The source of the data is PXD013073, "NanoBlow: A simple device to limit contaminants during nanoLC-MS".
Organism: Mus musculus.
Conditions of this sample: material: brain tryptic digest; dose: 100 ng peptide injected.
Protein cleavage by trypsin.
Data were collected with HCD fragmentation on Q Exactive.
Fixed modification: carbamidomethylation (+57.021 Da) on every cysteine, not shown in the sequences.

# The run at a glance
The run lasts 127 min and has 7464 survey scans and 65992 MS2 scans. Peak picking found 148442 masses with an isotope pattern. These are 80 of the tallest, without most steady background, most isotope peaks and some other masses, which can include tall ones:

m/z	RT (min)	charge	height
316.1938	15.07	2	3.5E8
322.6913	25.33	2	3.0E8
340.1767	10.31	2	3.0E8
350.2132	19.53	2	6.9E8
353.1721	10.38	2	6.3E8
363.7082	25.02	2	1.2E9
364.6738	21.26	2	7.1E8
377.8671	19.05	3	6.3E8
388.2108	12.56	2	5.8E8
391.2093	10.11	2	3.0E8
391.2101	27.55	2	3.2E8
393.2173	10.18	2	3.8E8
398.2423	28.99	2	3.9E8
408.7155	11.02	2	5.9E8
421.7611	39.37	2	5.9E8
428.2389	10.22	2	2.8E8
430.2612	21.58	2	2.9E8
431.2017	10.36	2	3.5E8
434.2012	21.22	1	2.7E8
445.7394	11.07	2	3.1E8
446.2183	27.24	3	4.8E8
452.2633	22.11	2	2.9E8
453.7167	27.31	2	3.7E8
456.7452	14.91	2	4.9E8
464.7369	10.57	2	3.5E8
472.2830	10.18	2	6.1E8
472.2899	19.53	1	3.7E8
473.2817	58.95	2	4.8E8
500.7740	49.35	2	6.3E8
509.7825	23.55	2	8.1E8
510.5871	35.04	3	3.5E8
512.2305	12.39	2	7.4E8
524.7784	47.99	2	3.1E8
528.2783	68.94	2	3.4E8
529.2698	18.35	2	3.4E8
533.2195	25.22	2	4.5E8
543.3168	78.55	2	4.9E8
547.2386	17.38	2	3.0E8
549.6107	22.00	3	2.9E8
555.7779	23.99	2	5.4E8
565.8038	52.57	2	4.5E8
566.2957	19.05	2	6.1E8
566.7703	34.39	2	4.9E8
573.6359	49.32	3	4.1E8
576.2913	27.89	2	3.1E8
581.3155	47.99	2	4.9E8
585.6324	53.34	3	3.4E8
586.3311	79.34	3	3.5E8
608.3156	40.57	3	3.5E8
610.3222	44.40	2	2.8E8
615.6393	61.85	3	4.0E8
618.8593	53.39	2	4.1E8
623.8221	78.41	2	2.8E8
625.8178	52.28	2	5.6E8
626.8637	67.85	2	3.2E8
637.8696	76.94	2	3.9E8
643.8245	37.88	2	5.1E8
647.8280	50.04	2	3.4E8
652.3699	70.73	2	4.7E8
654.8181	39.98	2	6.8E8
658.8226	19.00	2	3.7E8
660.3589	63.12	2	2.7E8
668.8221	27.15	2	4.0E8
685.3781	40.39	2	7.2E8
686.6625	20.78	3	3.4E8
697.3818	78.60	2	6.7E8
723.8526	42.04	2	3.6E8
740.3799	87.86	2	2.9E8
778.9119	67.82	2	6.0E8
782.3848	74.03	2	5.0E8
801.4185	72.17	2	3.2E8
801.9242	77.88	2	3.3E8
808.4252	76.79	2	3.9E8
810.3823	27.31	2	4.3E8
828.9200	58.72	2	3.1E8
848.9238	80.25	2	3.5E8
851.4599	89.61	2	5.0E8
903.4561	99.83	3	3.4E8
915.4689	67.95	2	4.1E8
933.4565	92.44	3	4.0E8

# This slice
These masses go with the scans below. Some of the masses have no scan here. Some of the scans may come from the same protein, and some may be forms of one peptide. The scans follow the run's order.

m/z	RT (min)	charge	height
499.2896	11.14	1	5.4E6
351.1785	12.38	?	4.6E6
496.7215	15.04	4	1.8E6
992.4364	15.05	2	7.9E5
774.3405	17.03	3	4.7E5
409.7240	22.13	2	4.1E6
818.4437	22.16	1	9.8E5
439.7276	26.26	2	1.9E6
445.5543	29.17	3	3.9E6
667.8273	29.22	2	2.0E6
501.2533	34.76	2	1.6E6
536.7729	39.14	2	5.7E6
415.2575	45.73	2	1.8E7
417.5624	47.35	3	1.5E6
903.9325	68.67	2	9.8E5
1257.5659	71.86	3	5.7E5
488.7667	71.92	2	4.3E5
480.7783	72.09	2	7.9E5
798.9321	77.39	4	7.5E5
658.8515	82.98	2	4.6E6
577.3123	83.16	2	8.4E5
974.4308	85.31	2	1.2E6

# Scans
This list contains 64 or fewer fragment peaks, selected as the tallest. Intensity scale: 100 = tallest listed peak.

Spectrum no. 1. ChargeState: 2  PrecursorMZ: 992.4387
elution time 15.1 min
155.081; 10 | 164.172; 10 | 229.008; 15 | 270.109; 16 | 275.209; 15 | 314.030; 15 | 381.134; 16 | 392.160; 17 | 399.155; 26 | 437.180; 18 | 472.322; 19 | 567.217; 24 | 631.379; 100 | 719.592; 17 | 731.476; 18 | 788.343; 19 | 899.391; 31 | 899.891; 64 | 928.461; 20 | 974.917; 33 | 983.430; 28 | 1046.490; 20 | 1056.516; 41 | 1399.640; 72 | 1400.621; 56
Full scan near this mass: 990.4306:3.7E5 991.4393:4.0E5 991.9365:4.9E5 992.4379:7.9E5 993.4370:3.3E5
Fragment ions: y2 275.21, y8 928.46, y10 1056.52, y13 1399.64, y17²⁺ 899.39, b5-H2O 437.18, b6-NH3 567.22, prec-NH3²⁺ 983.43, internal GPD 270.11, internal GPDE 399.16, y17²⁺ M+1 899.89
Ranking:
#1 GQGPDEPMDGASGENEHKK at M+1 (prob. 90%)

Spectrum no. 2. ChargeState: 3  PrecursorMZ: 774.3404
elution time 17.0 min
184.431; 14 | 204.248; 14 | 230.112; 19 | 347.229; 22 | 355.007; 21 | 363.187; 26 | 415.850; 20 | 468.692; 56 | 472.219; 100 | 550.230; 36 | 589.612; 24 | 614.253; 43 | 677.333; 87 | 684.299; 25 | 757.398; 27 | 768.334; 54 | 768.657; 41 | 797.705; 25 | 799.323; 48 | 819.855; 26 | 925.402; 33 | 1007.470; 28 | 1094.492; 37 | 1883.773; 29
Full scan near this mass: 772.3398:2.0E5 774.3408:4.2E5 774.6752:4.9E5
Fragment ions: y3 363.19, y10 1007.47, y11 1094.49, y17²⁺ 925.40, b4 472.22, b6 684.30, b7 799.32, b8²⁺ 468.69, b9²⁺ 550.23, b10²⁺ 614.25, prec-H2O³⁺ 768.33, prec-NH3³⁺ 768.66
Ranking:
#1 READPDDHYQSGEGTQATTDK (prob. 90%)

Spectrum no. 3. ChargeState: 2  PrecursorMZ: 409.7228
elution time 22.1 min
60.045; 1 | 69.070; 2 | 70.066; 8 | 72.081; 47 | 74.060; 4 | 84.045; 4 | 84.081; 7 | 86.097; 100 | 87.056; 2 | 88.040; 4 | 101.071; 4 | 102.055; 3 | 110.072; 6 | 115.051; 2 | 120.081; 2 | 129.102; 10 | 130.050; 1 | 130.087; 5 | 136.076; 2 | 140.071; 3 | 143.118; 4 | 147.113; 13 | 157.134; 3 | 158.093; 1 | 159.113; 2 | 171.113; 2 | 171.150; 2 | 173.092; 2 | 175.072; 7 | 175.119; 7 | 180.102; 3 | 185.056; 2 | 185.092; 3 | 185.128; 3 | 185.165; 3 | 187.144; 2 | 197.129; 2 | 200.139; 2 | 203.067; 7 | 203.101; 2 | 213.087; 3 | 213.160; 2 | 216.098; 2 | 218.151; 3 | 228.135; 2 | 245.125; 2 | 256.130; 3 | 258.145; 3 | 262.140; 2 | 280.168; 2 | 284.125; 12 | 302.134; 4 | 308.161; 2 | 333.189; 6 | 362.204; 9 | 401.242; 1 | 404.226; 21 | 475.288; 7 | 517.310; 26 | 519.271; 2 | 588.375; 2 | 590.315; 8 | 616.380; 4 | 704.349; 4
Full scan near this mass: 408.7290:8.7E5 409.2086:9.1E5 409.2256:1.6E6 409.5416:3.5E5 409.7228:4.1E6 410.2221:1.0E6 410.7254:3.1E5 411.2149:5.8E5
Fragment ions: y1 175.12, y3 333.19, y4 404.23, y5 517.31, y6 616.38, b2 203.07, b3 302.13, y1-NH3 158.09, y2-NH3 245.13, b2-H2O 185.06, b3-H2O 284.13, a1 88.04, a2 175.07, internal LA-CO 157.13, internal LA 185.13, internal VL-CO 185.17, internal VL 213.16, S immonium 60.05, V immonium 72.08, L/I immonium 86.10
Ranking:
#1 DSVLAASR (prob. 99%)

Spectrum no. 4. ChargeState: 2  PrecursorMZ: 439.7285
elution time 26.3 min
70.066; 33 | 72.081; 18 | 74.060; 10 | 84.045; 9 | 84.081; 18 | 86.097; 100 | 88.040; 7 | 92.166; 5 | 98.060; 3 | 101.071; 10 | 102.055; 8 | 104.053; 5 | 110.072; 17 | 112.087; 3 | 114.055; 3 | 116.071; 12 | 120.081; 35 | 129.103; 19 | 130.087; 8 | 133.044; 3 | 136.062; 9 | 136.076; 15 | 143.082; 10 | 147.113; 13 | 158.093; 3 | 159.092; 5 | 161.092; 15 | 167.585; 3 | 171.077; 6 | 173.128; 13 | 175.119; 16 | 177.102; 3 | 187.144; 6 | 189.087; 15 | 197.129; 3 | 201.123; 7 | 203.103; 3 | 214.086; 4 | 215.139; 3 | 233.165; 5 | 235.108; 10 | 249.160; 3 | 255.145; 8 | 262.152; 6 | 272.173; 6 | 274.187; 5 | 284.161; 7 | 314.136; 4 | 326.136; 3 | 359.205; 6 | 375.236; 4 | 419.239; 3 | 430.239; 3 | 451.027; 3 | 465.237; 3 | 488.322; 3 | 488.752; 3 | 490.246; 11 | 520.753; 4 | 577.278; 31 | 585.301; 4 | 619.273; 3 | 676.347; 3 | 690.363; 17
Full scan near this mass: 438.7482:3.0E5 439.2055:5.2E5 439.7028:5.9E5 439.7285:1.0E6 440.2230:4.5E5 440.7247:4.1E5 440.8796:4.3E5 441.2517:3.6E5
Fragment ions: y1 175.12, y2 272.17, y3 359.21, y4 490.25, y5 577.28, y6 690.36, b2 189.09, y1-NH3 158.09, y2-NH3 255.15, b2-H2O 171.08, b3-H2O 284.16, a2 161.09, internal LS-CO 173.13, internal TL-CO 187.14, internal TL-H2O 197.13, internal LS 201.12, internal TL 215.14, P immonium 70.07, T immonium 74.06, L/I immonium 86.10, M immonium 104.05, R-NH3 immonium 112.09
Ranking:
#1 STLSMSPR (prob. 99%)

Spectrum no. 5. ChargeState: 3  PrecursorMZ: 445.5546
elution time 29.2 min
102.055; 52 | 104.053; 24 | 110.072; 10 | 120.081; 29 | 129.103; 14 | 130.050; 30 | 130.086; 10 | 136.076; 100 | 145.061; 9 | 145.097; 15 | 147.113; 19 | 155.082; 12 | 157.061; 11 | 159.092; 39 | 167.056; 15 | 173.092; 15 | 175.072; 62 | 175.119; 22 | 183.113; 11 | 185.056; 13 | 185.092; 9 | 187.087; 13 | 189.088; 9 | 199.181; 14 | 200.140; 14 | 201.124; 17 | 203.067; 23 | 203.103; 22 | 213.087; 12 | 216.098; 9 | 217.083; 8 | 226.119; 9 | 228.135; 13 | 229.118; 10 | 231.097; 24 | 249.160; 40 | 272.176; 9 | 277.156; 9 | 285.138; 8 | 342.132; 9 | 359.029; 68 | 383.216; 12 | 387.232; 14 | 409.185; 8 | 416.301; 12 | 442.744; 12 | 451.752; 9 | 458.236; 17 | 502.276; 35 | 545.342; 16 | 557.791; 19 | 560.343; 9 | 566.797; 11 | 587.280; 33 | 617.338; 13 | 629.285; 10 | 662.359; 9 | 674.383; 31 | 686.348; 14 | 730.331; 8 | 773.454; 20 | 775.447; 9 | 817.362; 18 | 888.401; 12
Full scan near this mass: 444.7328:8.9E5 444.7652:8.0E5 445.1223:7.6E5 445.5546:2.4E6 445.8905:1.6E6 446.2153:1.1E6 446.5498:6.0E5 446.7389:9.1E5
Fragment ions: y1 147.11, y3 416.30, y4 545.34, y5 674.38, y6 773.45, y6²⁺ 387.23, y7²⁺ 451.75, y8²⁺ 502.28, y9²⁺ 566.80, b2 203.07, y1-H2O 129.10, y1-NH3 130.09, y3-NH3²⁺ 200.14, y7-H2O²⁺ 442.74, y9-H2O²⁺ 557.79, b2-H2O 185.06, a2 175.07, E immonium 102.06
Ranking:
#1 DSETEVEELRK (prob. 99%)

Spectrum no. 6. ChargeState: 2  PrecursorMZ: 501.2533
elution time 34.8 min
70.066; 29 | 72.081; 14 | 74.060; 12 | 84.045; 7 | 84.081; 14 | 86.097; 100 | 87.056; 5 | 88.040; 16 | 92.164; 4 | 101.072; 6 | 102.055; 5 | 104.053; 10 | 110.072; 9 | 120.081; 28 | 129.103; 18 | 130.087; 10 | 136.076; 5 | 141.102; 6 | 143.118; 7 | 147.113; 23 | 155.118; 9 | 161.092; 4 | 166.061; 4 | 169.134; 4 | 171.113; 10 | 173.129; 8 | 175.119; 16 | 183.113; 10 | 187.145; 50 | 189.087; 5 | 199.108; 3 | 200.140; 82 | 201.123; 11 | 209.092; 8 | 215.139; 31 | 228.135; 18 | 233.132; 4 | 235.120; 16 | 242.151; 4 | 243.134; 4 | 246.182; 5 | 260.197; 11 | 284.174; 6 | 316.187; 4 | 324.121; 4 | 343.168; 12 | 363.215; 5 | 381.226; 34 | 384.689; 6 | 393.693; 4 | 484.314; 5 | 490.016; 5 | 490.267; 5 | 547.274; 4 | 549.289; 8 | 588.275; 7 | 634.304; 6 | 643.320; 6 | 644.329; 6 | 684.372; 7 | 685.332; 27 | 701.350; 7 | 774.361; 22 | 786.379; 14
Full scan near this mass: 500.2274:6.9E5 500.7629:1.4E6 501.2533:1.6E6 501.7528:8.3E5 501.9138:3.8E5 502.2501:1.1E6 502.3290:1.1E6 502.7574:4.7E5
Fragment ions: y1 147.11, y2 284.17, y3 381.23, y5 643.32, y6 774.36, b2 228.14, y1-H2O 129.10, y1-NH3 130.09, y3-H2O 363.22, a1 87.06, a2 200.14, internal PH 235.12, P immonium 70.07, K-NH3 immonium 84.08, L/I immonium 86.10, D immonium 88.04, M immonium 104.05, H immonium 110.07, F immonium 120.08
Ranking:
#1 NIMFDPHK (prob. 98%)

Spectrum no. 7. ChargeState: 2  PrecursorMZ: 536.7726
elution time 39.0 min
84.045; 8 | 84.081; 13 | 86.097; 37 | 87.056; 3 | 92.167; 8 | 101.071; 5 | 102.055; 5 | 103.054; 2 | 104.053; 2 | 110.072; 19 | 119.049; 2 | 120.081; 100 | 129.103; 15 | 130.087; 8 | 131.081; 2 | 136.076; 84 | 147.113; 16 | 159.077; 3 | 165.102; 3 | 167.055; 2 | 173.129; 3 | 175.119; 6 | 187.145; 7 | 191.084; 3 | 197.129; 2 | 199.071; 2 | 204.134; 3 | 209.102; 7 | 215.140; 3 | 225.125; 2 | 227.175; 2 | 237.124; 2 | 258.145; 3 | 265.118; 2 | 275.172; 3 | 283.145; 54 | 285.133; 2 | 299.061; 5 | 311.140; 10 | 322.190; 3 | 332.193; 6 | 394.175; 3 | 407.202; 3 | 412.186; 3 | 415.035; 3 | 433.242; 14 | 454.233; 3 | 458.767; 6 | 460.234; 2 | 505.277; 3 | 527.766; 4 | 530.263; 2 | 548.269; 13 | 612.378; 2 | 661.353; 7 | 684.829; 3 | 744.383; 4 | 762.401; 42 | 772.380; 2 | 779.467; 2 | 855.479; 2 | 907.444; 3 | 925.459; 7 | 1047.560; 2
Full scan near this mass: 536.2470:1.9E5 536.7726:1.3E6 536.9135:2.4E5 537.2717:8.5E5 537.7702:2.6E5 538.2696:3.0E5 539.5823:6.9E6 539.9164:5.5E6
Fragment ions: y1 147.11, y2 275.17, y3 332.19, y4 433.24, y5 548.27, y6 661.35, y7 762.40, y8 925.46, b2 311.14, b3 412.19, y1-H2O 129.10, y1-NH3 130.09, y2-NH3 258.15, y5-H2O 530.26, y8-H2O²⁺ 454.23, b3-H2O 394.18, a2 283.15, prec-H2O²⁺ 527.77, internal TG-CO 131.08, internal TG 159.08, internal TI-CO 187.15, internal TI-H2O 197.13, internal TI 215.14, internal YT-CO 237.12, internal YT 265.12, Q-NH3 immonium 84.05, K-NH3 immonium 84.08, L/I immonium 86.10, Q immonium 101.07, F immonium 120.08, Y immonium 136.08
Ranking:
#1 FYTIDTGQK (prob. 99%)

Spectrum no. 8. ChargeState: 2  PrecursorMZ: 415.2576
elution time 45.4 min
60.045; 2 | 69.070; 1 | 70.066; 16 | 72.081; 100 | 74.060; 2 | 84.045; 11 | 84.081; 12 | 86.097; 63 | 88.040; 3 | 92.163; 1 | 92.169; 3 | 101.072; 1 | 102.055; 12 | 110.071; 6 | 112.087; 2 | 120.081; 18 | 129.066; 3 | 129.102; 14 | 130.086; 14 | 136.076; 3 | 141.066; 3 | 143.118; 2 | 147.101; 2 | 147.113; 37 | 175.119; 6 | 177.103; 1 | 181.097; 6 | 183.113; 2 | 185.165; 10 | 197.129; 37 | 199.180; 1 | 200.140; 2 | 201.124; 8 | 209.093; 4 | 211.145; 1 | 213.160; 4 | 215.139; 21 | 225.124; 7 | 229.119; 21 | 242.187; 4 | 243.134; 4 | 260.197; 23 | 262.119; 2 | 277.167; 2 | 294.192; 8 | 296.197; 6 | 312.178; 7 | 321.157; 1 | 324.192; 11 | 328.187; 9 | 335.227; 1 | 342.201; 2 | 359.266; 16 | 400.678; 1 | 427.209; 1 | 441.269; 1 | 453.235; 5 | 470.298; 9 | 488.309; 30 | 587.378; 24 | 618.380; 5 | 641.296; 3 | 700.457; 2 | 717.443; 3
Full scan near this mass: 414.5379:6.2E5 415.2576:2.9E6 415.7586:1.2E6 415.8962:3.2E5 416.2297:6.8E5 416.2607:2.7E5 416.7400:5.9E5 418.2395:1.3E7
Fragment ions: y1 147.11, y2 260.20, y3 359.27, y4 488.31, y5 587.38, y5²⁺ 294.19, y6 700.46, b2 243.13, b3 342.20, y1-H2O 129.10, y1-NH3 130.09, y2-H2O 242.19, y4-H2O 470.30, b2-H2O 225.12, b3-H2O 324.19, b4-H2O 453.24, a1 102.06, a2 215.14, internal LV-CO 185.17, internal VE-CO 201.12, internal LV 213.16, internal VE 229.12, internal VEV 328.19, internal LVEV 441.27, V immonium 72.08, E-H2O immonium 84.05, K-NH3 immonium 84.08, L/I immonium 86.10
Ranking:
#1 ELVEVLK (prob. 50%)
#2 ELVEVIK (prob. 50%)
The sequence fits with Ile and with Leu.

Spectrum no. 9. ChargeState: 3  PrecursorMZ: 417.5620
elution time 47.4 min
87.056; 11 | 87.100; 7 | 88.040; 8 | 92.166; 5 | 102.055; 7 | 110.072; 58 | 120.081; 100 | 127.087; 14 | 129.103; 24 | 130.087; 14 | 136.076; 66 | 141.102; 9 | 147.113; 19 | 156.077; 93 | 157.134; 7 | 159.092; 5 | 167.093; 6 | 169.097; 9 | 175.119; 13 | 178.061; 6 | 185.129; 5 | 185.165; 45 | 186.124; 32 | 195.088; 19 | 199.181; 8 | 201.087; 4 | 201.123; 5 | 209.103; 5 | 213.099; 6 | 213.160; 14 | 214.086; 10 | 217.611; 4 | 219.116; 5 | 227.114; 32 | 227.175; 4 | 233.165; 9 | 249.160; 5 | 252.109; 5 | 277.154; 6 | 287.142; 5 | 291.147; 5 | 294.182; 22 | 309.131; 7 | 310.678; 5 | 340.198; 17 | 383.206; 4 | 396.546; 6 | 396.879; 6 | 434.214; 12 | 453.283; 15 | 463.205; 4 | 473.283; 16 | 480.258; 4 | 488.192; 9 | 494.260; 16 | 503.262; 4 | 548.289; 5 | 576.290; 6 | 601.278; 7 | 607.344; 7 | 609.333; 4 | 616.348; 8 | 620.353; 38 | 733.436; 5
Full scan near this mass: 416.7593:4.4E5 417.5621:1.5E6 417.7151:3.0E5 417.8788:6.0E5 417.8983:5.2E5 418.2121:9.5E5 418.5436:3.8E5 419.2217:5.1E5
Fragment ions: y1 156.08, y2 227.11, y3 340.20, y4 453.28, y5 616.35, y2-H2O 209.10, a1 87.06, a2 186.12, internal GHN 309.13, H immonium 110.07, Y immonium 136.08
Ranking:
#1 NVGHNIYILAH (prob. 99%)

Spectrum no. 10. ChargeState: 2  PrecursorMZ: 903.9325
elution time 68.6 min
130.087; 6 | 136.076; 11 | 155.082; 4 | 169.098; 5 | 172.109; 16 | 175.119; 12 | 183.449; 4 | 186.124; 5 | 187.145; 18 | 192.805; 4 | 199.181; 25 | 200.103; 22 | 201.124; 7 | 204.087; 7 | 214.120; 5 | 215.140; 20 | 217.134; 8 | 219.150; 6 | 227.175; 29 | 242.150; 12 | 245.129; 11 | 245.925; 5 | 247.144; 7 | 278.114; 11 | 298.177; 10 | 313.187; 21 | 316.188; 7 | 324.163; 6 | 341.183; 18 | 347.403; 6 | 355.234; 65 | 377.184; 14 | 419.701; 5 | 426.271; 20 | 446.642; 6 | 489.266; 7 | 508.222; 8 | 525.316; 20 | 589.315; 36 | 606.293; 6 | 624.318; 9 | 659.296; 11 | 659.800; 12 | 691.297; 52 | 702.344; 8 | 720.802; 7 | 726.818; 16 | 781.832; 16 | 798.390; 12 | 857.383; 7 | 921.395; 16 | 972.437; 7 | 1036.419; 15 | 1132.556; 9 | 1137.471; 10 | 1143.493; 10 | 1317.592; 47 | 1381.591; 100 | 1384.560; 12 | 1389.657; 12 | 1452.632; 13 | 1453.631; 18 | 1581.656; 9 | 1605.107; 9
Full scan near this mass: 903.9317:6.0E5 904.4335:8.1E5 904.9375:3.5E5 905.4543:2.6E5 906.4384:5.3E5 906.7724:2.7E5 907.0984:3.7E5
Fragment ions: y1 175.12, y5 589.32, y8 921.40, y9 1036.42, y10 1137.47, y12 1381.59, y12²⁺ 691.30, y13 1452.63, y13²⁺ 726.82, b2 227.18, b3 355.23, b4 426.27, y5-CH4SO 525.32, y12-CH4SO 1317.59, y12-CH4SO²⁺ 659.30, a2 199.18, internal GP 155.08, internal AP 169.10, internal QA-CO 172.11, internal QA 200.10, internal PF-CO 217.13, internal LQ 242.15, internal PF 245.13, internal LQA 313.19, y12-CH4SO²⁺ M+1 659.80, y13 M+1 1453.63
Ranking:
#1 LLQAPFTDCGDGPM[+15.9949]LR (prob. 99%)

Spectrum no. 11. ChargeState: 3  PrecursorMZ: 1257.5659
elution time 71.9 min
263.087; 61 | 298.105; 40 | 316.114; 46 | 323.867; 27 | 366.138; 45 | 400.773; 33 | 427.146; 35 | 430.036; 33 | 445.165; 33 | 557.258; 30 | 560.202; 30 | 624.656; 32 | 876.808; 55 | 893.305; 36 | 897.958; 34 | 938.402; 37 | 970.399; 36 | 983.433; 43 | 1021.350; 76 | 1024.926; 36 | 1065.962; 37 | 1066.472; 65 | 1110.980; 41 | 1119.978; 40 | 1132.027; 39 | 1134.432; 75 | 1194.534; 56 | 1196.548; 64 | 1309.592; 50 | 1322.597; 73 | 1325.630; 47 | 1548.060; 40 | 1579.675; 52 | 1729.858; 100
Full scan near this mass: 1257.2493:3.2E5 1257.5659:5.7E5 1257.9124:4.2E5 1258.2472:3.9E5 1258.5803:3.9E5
Fragment ions: y2 263.09, y8 893.31, y9 1021.35, y10 1134.43, b8 938.40, b9 1066.47, b10 1194.53, b11 1322.60, b13 1579.68, b16²⁺ 983.43, b19²⁺ 1119.98, b17-H2O²⁺ 1024.93, b19-H2O²⁺ 1110.98, internal GEE-H2O 298.11, internal GEE 316.11
Ranking:
#1 AACEQLHQQQQQQ[+0.9840]QEETTAATLLLQGEEEGEED (prob. 30%)
#2 AACEQLHQQQQQ[+0.9840]QQEETTAATLLLQGEEEGEED (prob. 25%)
#3 AACEQLHQQQQQQQEETTAATLLLQGEEEGEED at M+1 (prob. 20%)
#4 AACEQLHQQQQQQQ[+0.9840]EETTAATLLLQGEEEGEED (prob. 10%)
#5 something unlisted (prob. 15%)

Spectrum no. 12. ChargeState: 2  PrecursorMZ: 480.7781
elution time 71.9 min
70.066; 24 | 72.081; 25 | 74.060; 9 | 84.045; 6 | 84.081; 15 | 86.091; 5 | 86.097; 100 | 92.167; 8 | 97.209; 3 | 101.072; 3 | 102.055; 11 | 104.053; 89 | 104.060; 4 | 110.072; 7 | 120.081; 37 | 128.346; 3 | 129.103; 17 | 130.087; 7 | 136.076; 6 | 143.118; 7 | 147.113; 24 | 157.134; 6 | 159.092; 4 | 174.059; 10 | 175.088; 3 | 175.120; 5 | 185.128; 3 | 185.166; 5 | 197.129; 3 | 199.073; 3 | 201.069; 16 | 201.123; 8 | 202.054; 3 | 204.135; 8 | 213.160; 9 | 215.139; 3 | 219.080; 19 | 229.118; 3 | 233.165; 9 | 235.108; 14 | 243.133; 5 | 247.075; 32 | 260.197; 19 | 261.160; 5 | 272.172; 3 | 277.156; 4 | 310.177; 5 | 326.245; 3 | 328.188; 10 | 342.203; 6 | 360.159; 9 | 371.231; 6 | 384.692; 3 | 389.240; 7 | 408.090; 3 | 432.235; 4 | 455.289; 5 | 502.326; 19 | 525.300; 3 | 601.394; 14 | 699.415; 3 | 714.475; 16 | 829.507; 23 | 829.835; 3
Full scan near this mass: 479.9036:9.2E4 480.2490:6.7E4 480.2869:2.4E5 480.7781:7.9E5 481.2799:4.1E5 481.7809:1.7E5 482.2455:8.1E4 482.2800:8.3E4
Fragment ions: y1 147.11, y2 260.20, y3 389.24, y4 502.33, y5 601.39, y6 714.48, y7 829.51, b2 247.08, b3 360.16, y1-H2O 129.10, y1-NH3 130.09, y3-H2O 371.23, a2 219.08, internal LV-CO 185.17, internal DL-CO 201.12, internal LV 213.16, internal LE-CO 215.14, internal DL 229.12, internal LE 243.13, internal LVL 326.25, internal DLV 328.19, internal VLE 342.20, internal LVLE 455.29, V immonium 72.08, E-H2O immonium 84.05, K-NH3 immonium 84.08, L/I immonium 86.10, E immonium 102.06, M immonium 104.05
Ranking:
#1 MDLVLELK (prob. 99%)

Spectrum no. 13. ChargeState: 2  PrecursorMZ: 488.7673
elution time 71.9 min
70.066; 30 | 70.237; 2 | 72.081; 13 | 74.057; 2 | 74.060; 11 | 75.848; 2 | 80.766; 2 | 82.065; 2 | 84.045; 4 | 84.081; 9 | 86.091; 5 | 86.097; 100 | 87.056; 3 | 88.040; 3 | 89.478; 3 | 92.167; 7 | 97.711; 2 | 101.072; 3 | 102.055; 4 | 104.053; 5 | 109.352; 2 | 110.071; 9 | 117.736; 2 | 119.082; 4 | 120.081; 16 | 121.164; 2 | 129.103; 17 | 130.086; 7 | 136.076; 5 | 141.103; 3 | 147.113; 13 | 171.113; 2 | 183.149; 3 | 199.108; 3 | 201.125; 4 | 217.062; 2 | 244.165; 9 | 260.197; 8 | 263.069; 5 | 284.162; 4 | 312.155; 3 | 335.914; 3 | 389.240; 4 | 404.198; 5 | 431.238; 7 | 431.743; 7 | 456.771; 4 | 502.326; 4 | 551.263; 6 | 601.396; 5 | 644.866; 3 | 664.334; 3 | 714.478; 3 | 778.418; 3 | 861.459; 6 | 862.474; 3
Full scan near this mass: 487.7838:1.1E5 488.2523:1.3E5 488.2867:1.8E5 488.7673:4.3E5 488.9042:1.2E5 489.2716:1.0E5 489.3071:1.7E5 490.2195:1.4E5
Against scan 12, the neutral mass is about 15.98 Da heavier. The peaks in common include scan 12's y1, y2, y3, y4, y5 and y6.
Fragment ions: y1 147.11, y2 260.20, y3 389.24, y4 502.33, y5 601.40, y6 714.48, b2 263.07, y1-H2O 129.10, y1-NH3 130.09, b3-CH4SO 312.16, prec-CH4SO²⁺ 456.77, V immonium 72.08, E-H2O immonium 84.05, K-NH3 immonium 84.08, L/I immonium 86.10, D immonium 88.04, E immonium 102.06, M immonium 104.05
Ranking:
#1 M[+15.9949]DLVLELK (prob. 90%)

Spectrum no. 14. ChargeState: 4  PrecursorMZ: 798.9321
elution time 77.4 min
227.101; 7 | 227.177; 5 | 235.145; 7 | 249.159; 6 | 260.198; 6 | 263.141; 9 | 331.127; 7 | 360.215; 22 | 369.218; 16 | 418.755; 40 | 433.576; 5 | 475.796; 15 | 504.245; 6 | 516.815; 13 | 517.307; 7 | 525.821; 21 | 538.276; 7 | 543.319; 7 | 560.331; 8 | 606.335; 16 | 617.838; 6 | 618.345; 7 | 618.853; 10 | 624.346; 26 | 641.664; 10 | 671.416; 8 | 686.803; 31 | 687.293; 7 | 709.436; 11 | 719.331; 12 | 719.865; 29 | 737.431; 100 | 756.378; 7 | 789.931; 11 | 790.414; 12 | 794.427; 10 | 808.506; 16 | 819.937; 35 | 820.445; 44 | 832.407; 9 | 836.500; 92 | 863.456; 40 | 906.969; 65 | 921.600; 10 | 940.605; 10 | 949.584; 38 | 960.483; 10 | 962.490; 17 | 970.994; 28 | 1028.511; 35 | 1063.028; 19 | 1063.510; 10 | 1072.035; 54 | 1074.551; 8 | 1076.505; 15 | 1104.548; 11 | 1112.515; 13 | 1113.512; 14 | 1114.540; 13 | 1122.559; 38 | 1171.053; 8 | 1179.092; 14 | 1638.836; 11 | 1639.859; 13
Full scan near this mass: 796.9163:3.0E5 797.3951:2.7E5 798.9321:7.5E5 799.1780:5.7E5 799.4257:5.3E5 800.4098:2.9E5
Fragment ions: y2 260.20, y6 671.42, y8 940.61, y14²⁺ 819.94, y15²⁺ 863.46, y16²⁺ 906.97, y17²⁺ 970.99, y18²⁺ 1028.51, y19²⁺ 1072.04, y20²⁺ 1122.56, y21²⁺ 1179.09, b6 624.35, b7 737.43, b7²⁺ 369.22, b8 836.50, b8²⁺ 418.76, b9 949.58, b10²⁺ 525.82, y17-NH3²⁺ 962.49, y19-H2O²⁺ 1063.03, y19-NH3²⁺ 1063.51, b6-H2O 606.34, b7-H2O²⁺ 360.22, b10-H2O²⁺ 516.82, b10-NH3²⁺ 517.31, b11-H2O²⁺ 560.33, b12-H2O²⁺ 617.84, b12-NH3²⁺ 618.35, a7 709.44, a8 808.51, prec-H2O⁴⁺ 794.43, internal PE 227.10, internal LL 227.18, internal SDQ 331.13, y14²⁺ M+1 820.45
Ranking:
#1 RPTPATLVLTSDQSSPEIDEDRIPNSLLK (prob. 90%)

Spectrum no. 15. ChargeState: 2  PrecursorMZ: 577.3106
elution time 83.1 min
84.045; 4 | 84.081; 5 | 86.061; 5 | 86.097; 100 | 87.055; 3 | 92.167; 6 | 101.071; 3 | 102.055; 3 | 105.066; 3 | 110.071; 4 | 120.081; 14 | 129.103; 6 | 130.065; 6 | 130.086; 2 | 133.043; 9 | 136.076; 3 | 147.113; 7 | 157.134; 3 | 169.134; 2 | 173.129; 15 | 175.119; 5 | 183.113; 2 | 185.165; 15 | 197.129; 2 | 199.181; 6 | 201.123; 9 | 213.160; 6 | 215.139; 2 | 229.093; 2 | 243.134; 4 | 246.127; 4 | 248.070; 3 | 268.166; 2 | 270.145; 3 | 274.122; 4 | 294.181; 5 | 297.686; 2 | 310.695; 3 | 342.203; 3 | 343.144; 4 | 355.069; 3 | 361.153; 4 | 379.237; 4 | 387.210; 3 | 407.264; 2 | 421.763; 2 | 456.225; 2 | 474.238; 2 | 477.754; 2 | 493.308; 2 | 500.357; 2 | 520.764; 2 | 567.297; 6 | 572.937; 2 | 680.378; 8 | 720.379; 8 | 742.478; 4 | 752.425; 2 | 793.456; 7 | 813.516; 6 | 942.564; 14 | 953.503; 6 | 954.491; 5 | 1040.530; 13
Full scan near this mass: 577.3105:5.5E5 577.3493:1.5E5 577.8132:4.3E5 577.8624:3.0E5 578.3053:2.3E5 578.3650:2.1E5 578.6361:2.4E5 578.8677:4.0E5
Fragment ions: y1 147.11, y2 294.18, y3 407.26, y4 567.30, y5 680.38, y6 793.46, y7 953.50, y8 1040.53, y8²⁺ 520.76, b2 201.12, b3 361.15, b4 474.24, y1-H2O 129.10, y1-NH3 130.09, b2-H2O 183.11, b3-H2O 343.14, b4-H2O 456.23, a2 173.13, internal CL-CO 246.13, internal SC 248.07, internal CL 274.12, K-NH3 immonium 84.08, L/I immonium 86.10, F immonium 120.08, C(cam) immonium 133.04
Ranking:
#1 ISCLLCIFK (prob. 99%)

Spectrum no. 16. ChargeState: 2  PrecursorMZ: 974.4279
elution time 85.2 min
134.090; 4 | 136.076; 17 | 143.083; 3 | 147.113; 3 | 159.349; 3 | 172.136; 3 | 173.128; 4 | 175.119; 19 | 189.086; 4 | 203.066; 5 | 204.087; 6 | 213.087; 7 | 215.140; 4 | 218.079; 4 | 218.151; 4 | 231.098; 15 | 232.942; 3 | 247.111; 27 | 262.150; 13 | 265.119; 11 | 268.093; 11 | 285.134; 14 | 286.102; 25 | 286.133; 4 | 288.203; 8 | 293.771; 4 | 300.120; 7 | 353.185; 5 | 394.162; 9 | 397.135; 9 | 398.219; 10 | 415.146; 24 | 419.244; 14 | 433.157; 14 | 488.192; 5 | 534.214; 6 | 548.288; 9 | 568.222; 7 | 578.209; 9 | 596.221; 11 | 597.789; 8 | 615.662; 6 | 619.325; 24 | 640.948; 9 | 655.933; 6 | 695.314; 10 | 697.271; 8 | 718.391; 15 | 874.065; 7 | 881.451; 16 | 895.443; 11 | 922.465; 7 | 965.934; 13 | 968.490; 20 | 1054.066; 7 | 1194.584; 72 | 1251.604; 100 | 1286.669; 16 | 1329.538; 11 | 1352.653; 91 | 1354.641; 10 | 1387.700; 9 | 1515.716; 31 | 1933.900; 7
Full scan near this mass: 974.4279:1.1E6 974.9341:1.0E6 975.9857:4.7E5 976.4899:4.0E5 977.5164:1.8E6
Fragment ions: y1 175.12, y2 288.20, y3 419.24, y4 548.29, y5 619.33, y6 718.39, y7 881.45, y8 968.49, y10 1194.58, y10²⁺ 597.79, y11 1251.60, y12 1352.65, y13 1515.72, b2 203.07, b4 433.16, b5 596.22, b6 697.27, b12 1329.54, b3-H2O 286.10, b4-H2O 415.15, b5-H2O 578.21, a5 568.22, internal ST 189.09, internal TE-H2O 213.09, internal TE 231.10, internal YT 265.12, internal TEY 394.16, Y immonium 136.08
Ranking:
#1 DSTEYTGPESYVAEMIR (prob. 90%)

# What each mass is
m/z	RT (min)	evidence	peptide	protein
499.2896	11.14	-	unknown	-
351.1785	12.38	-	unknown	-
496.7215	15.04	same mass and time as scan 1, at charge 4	GQGPDEPMDGASGENEHKK at M+1	Itpr1
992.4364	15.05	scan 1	GQGPDEPMDGASGENEHKK at M+1	Itpr1
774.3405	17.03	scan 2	READPDDHYQSGEGTQATTDK	Itpr1
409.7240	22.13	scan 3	DSVLAASR	Itpr1
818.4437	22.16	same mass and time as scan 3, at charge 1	DSVLAASR	Itpr1
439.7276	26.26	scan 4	STLSMSPR	Ppp1r1a
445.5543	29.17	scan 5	DSETEVEELRK	Oxr1
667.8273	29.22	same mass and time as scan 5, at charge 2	DSETEVEELRK	Oxr1
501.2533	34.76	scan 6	NIMFDPHK	Oxr1 (or a close relative)
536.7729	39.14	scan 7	FYTIDTGQK	Oxr1
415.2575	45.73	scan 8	ELVEVLK (I or L uncertain)	Itpr1 (or a close relative)
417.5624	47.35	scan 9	NVGHNIYILAH	Itpr1
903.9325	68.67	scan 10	LLQAPFTDCGDGPM[+15.9949]LR	Itpr1
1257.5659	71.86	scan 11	AACEQLHQQQQQQ[+0.9840]QEETTAATLLLQGEEEGEED (modification uncertain)	Pura
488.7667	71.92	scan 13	M[+15.9949]DLVLELK	Itpr1
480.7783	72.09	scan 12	MDLVLELK	Itpr1
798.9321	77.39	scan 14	RPTPATLVLTSDQSSPEIDEDRIPNSLLK	Ppp1r1a
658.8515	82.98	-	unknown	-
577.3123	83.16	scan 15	ISCLLCIFK	Itpr1
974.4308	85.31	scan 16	DSTEYTGPESYVAEMIR	Itpr1

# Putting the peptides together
- Scans 1, 2, 3, 8, 9, 10, 12, 13, 15 and 16: 9 peptides of Inositol 1,4,5-trisphosphate-gated calcium channel ITPR1 (Itpr1, P11881). These scans cover residues 522-537, 990-998, 1136-1154, 1587-1594, 1931-1951, 2081-2088, 2119-2125, 2150-2160 and 2651-2667 of its 2749 residues. 1 of the peptides could also come from a close relative.
- Scans 4 and 14: 2 peptides of Protein phosphatase 1 regulatory subunit 1A (Ppp1r1a, Q9ERT9). These scans cover residues 33-69 of its 171 residues.
- Scans 5, 6 and 7: 3 peptides of Oxidation resistance protein 1 (Oxr1, Q4KMM3). These scans cover residues 70-78, 239-246 and 487-497 of its 866 residues. 1 of the peptides could also come from a close relative.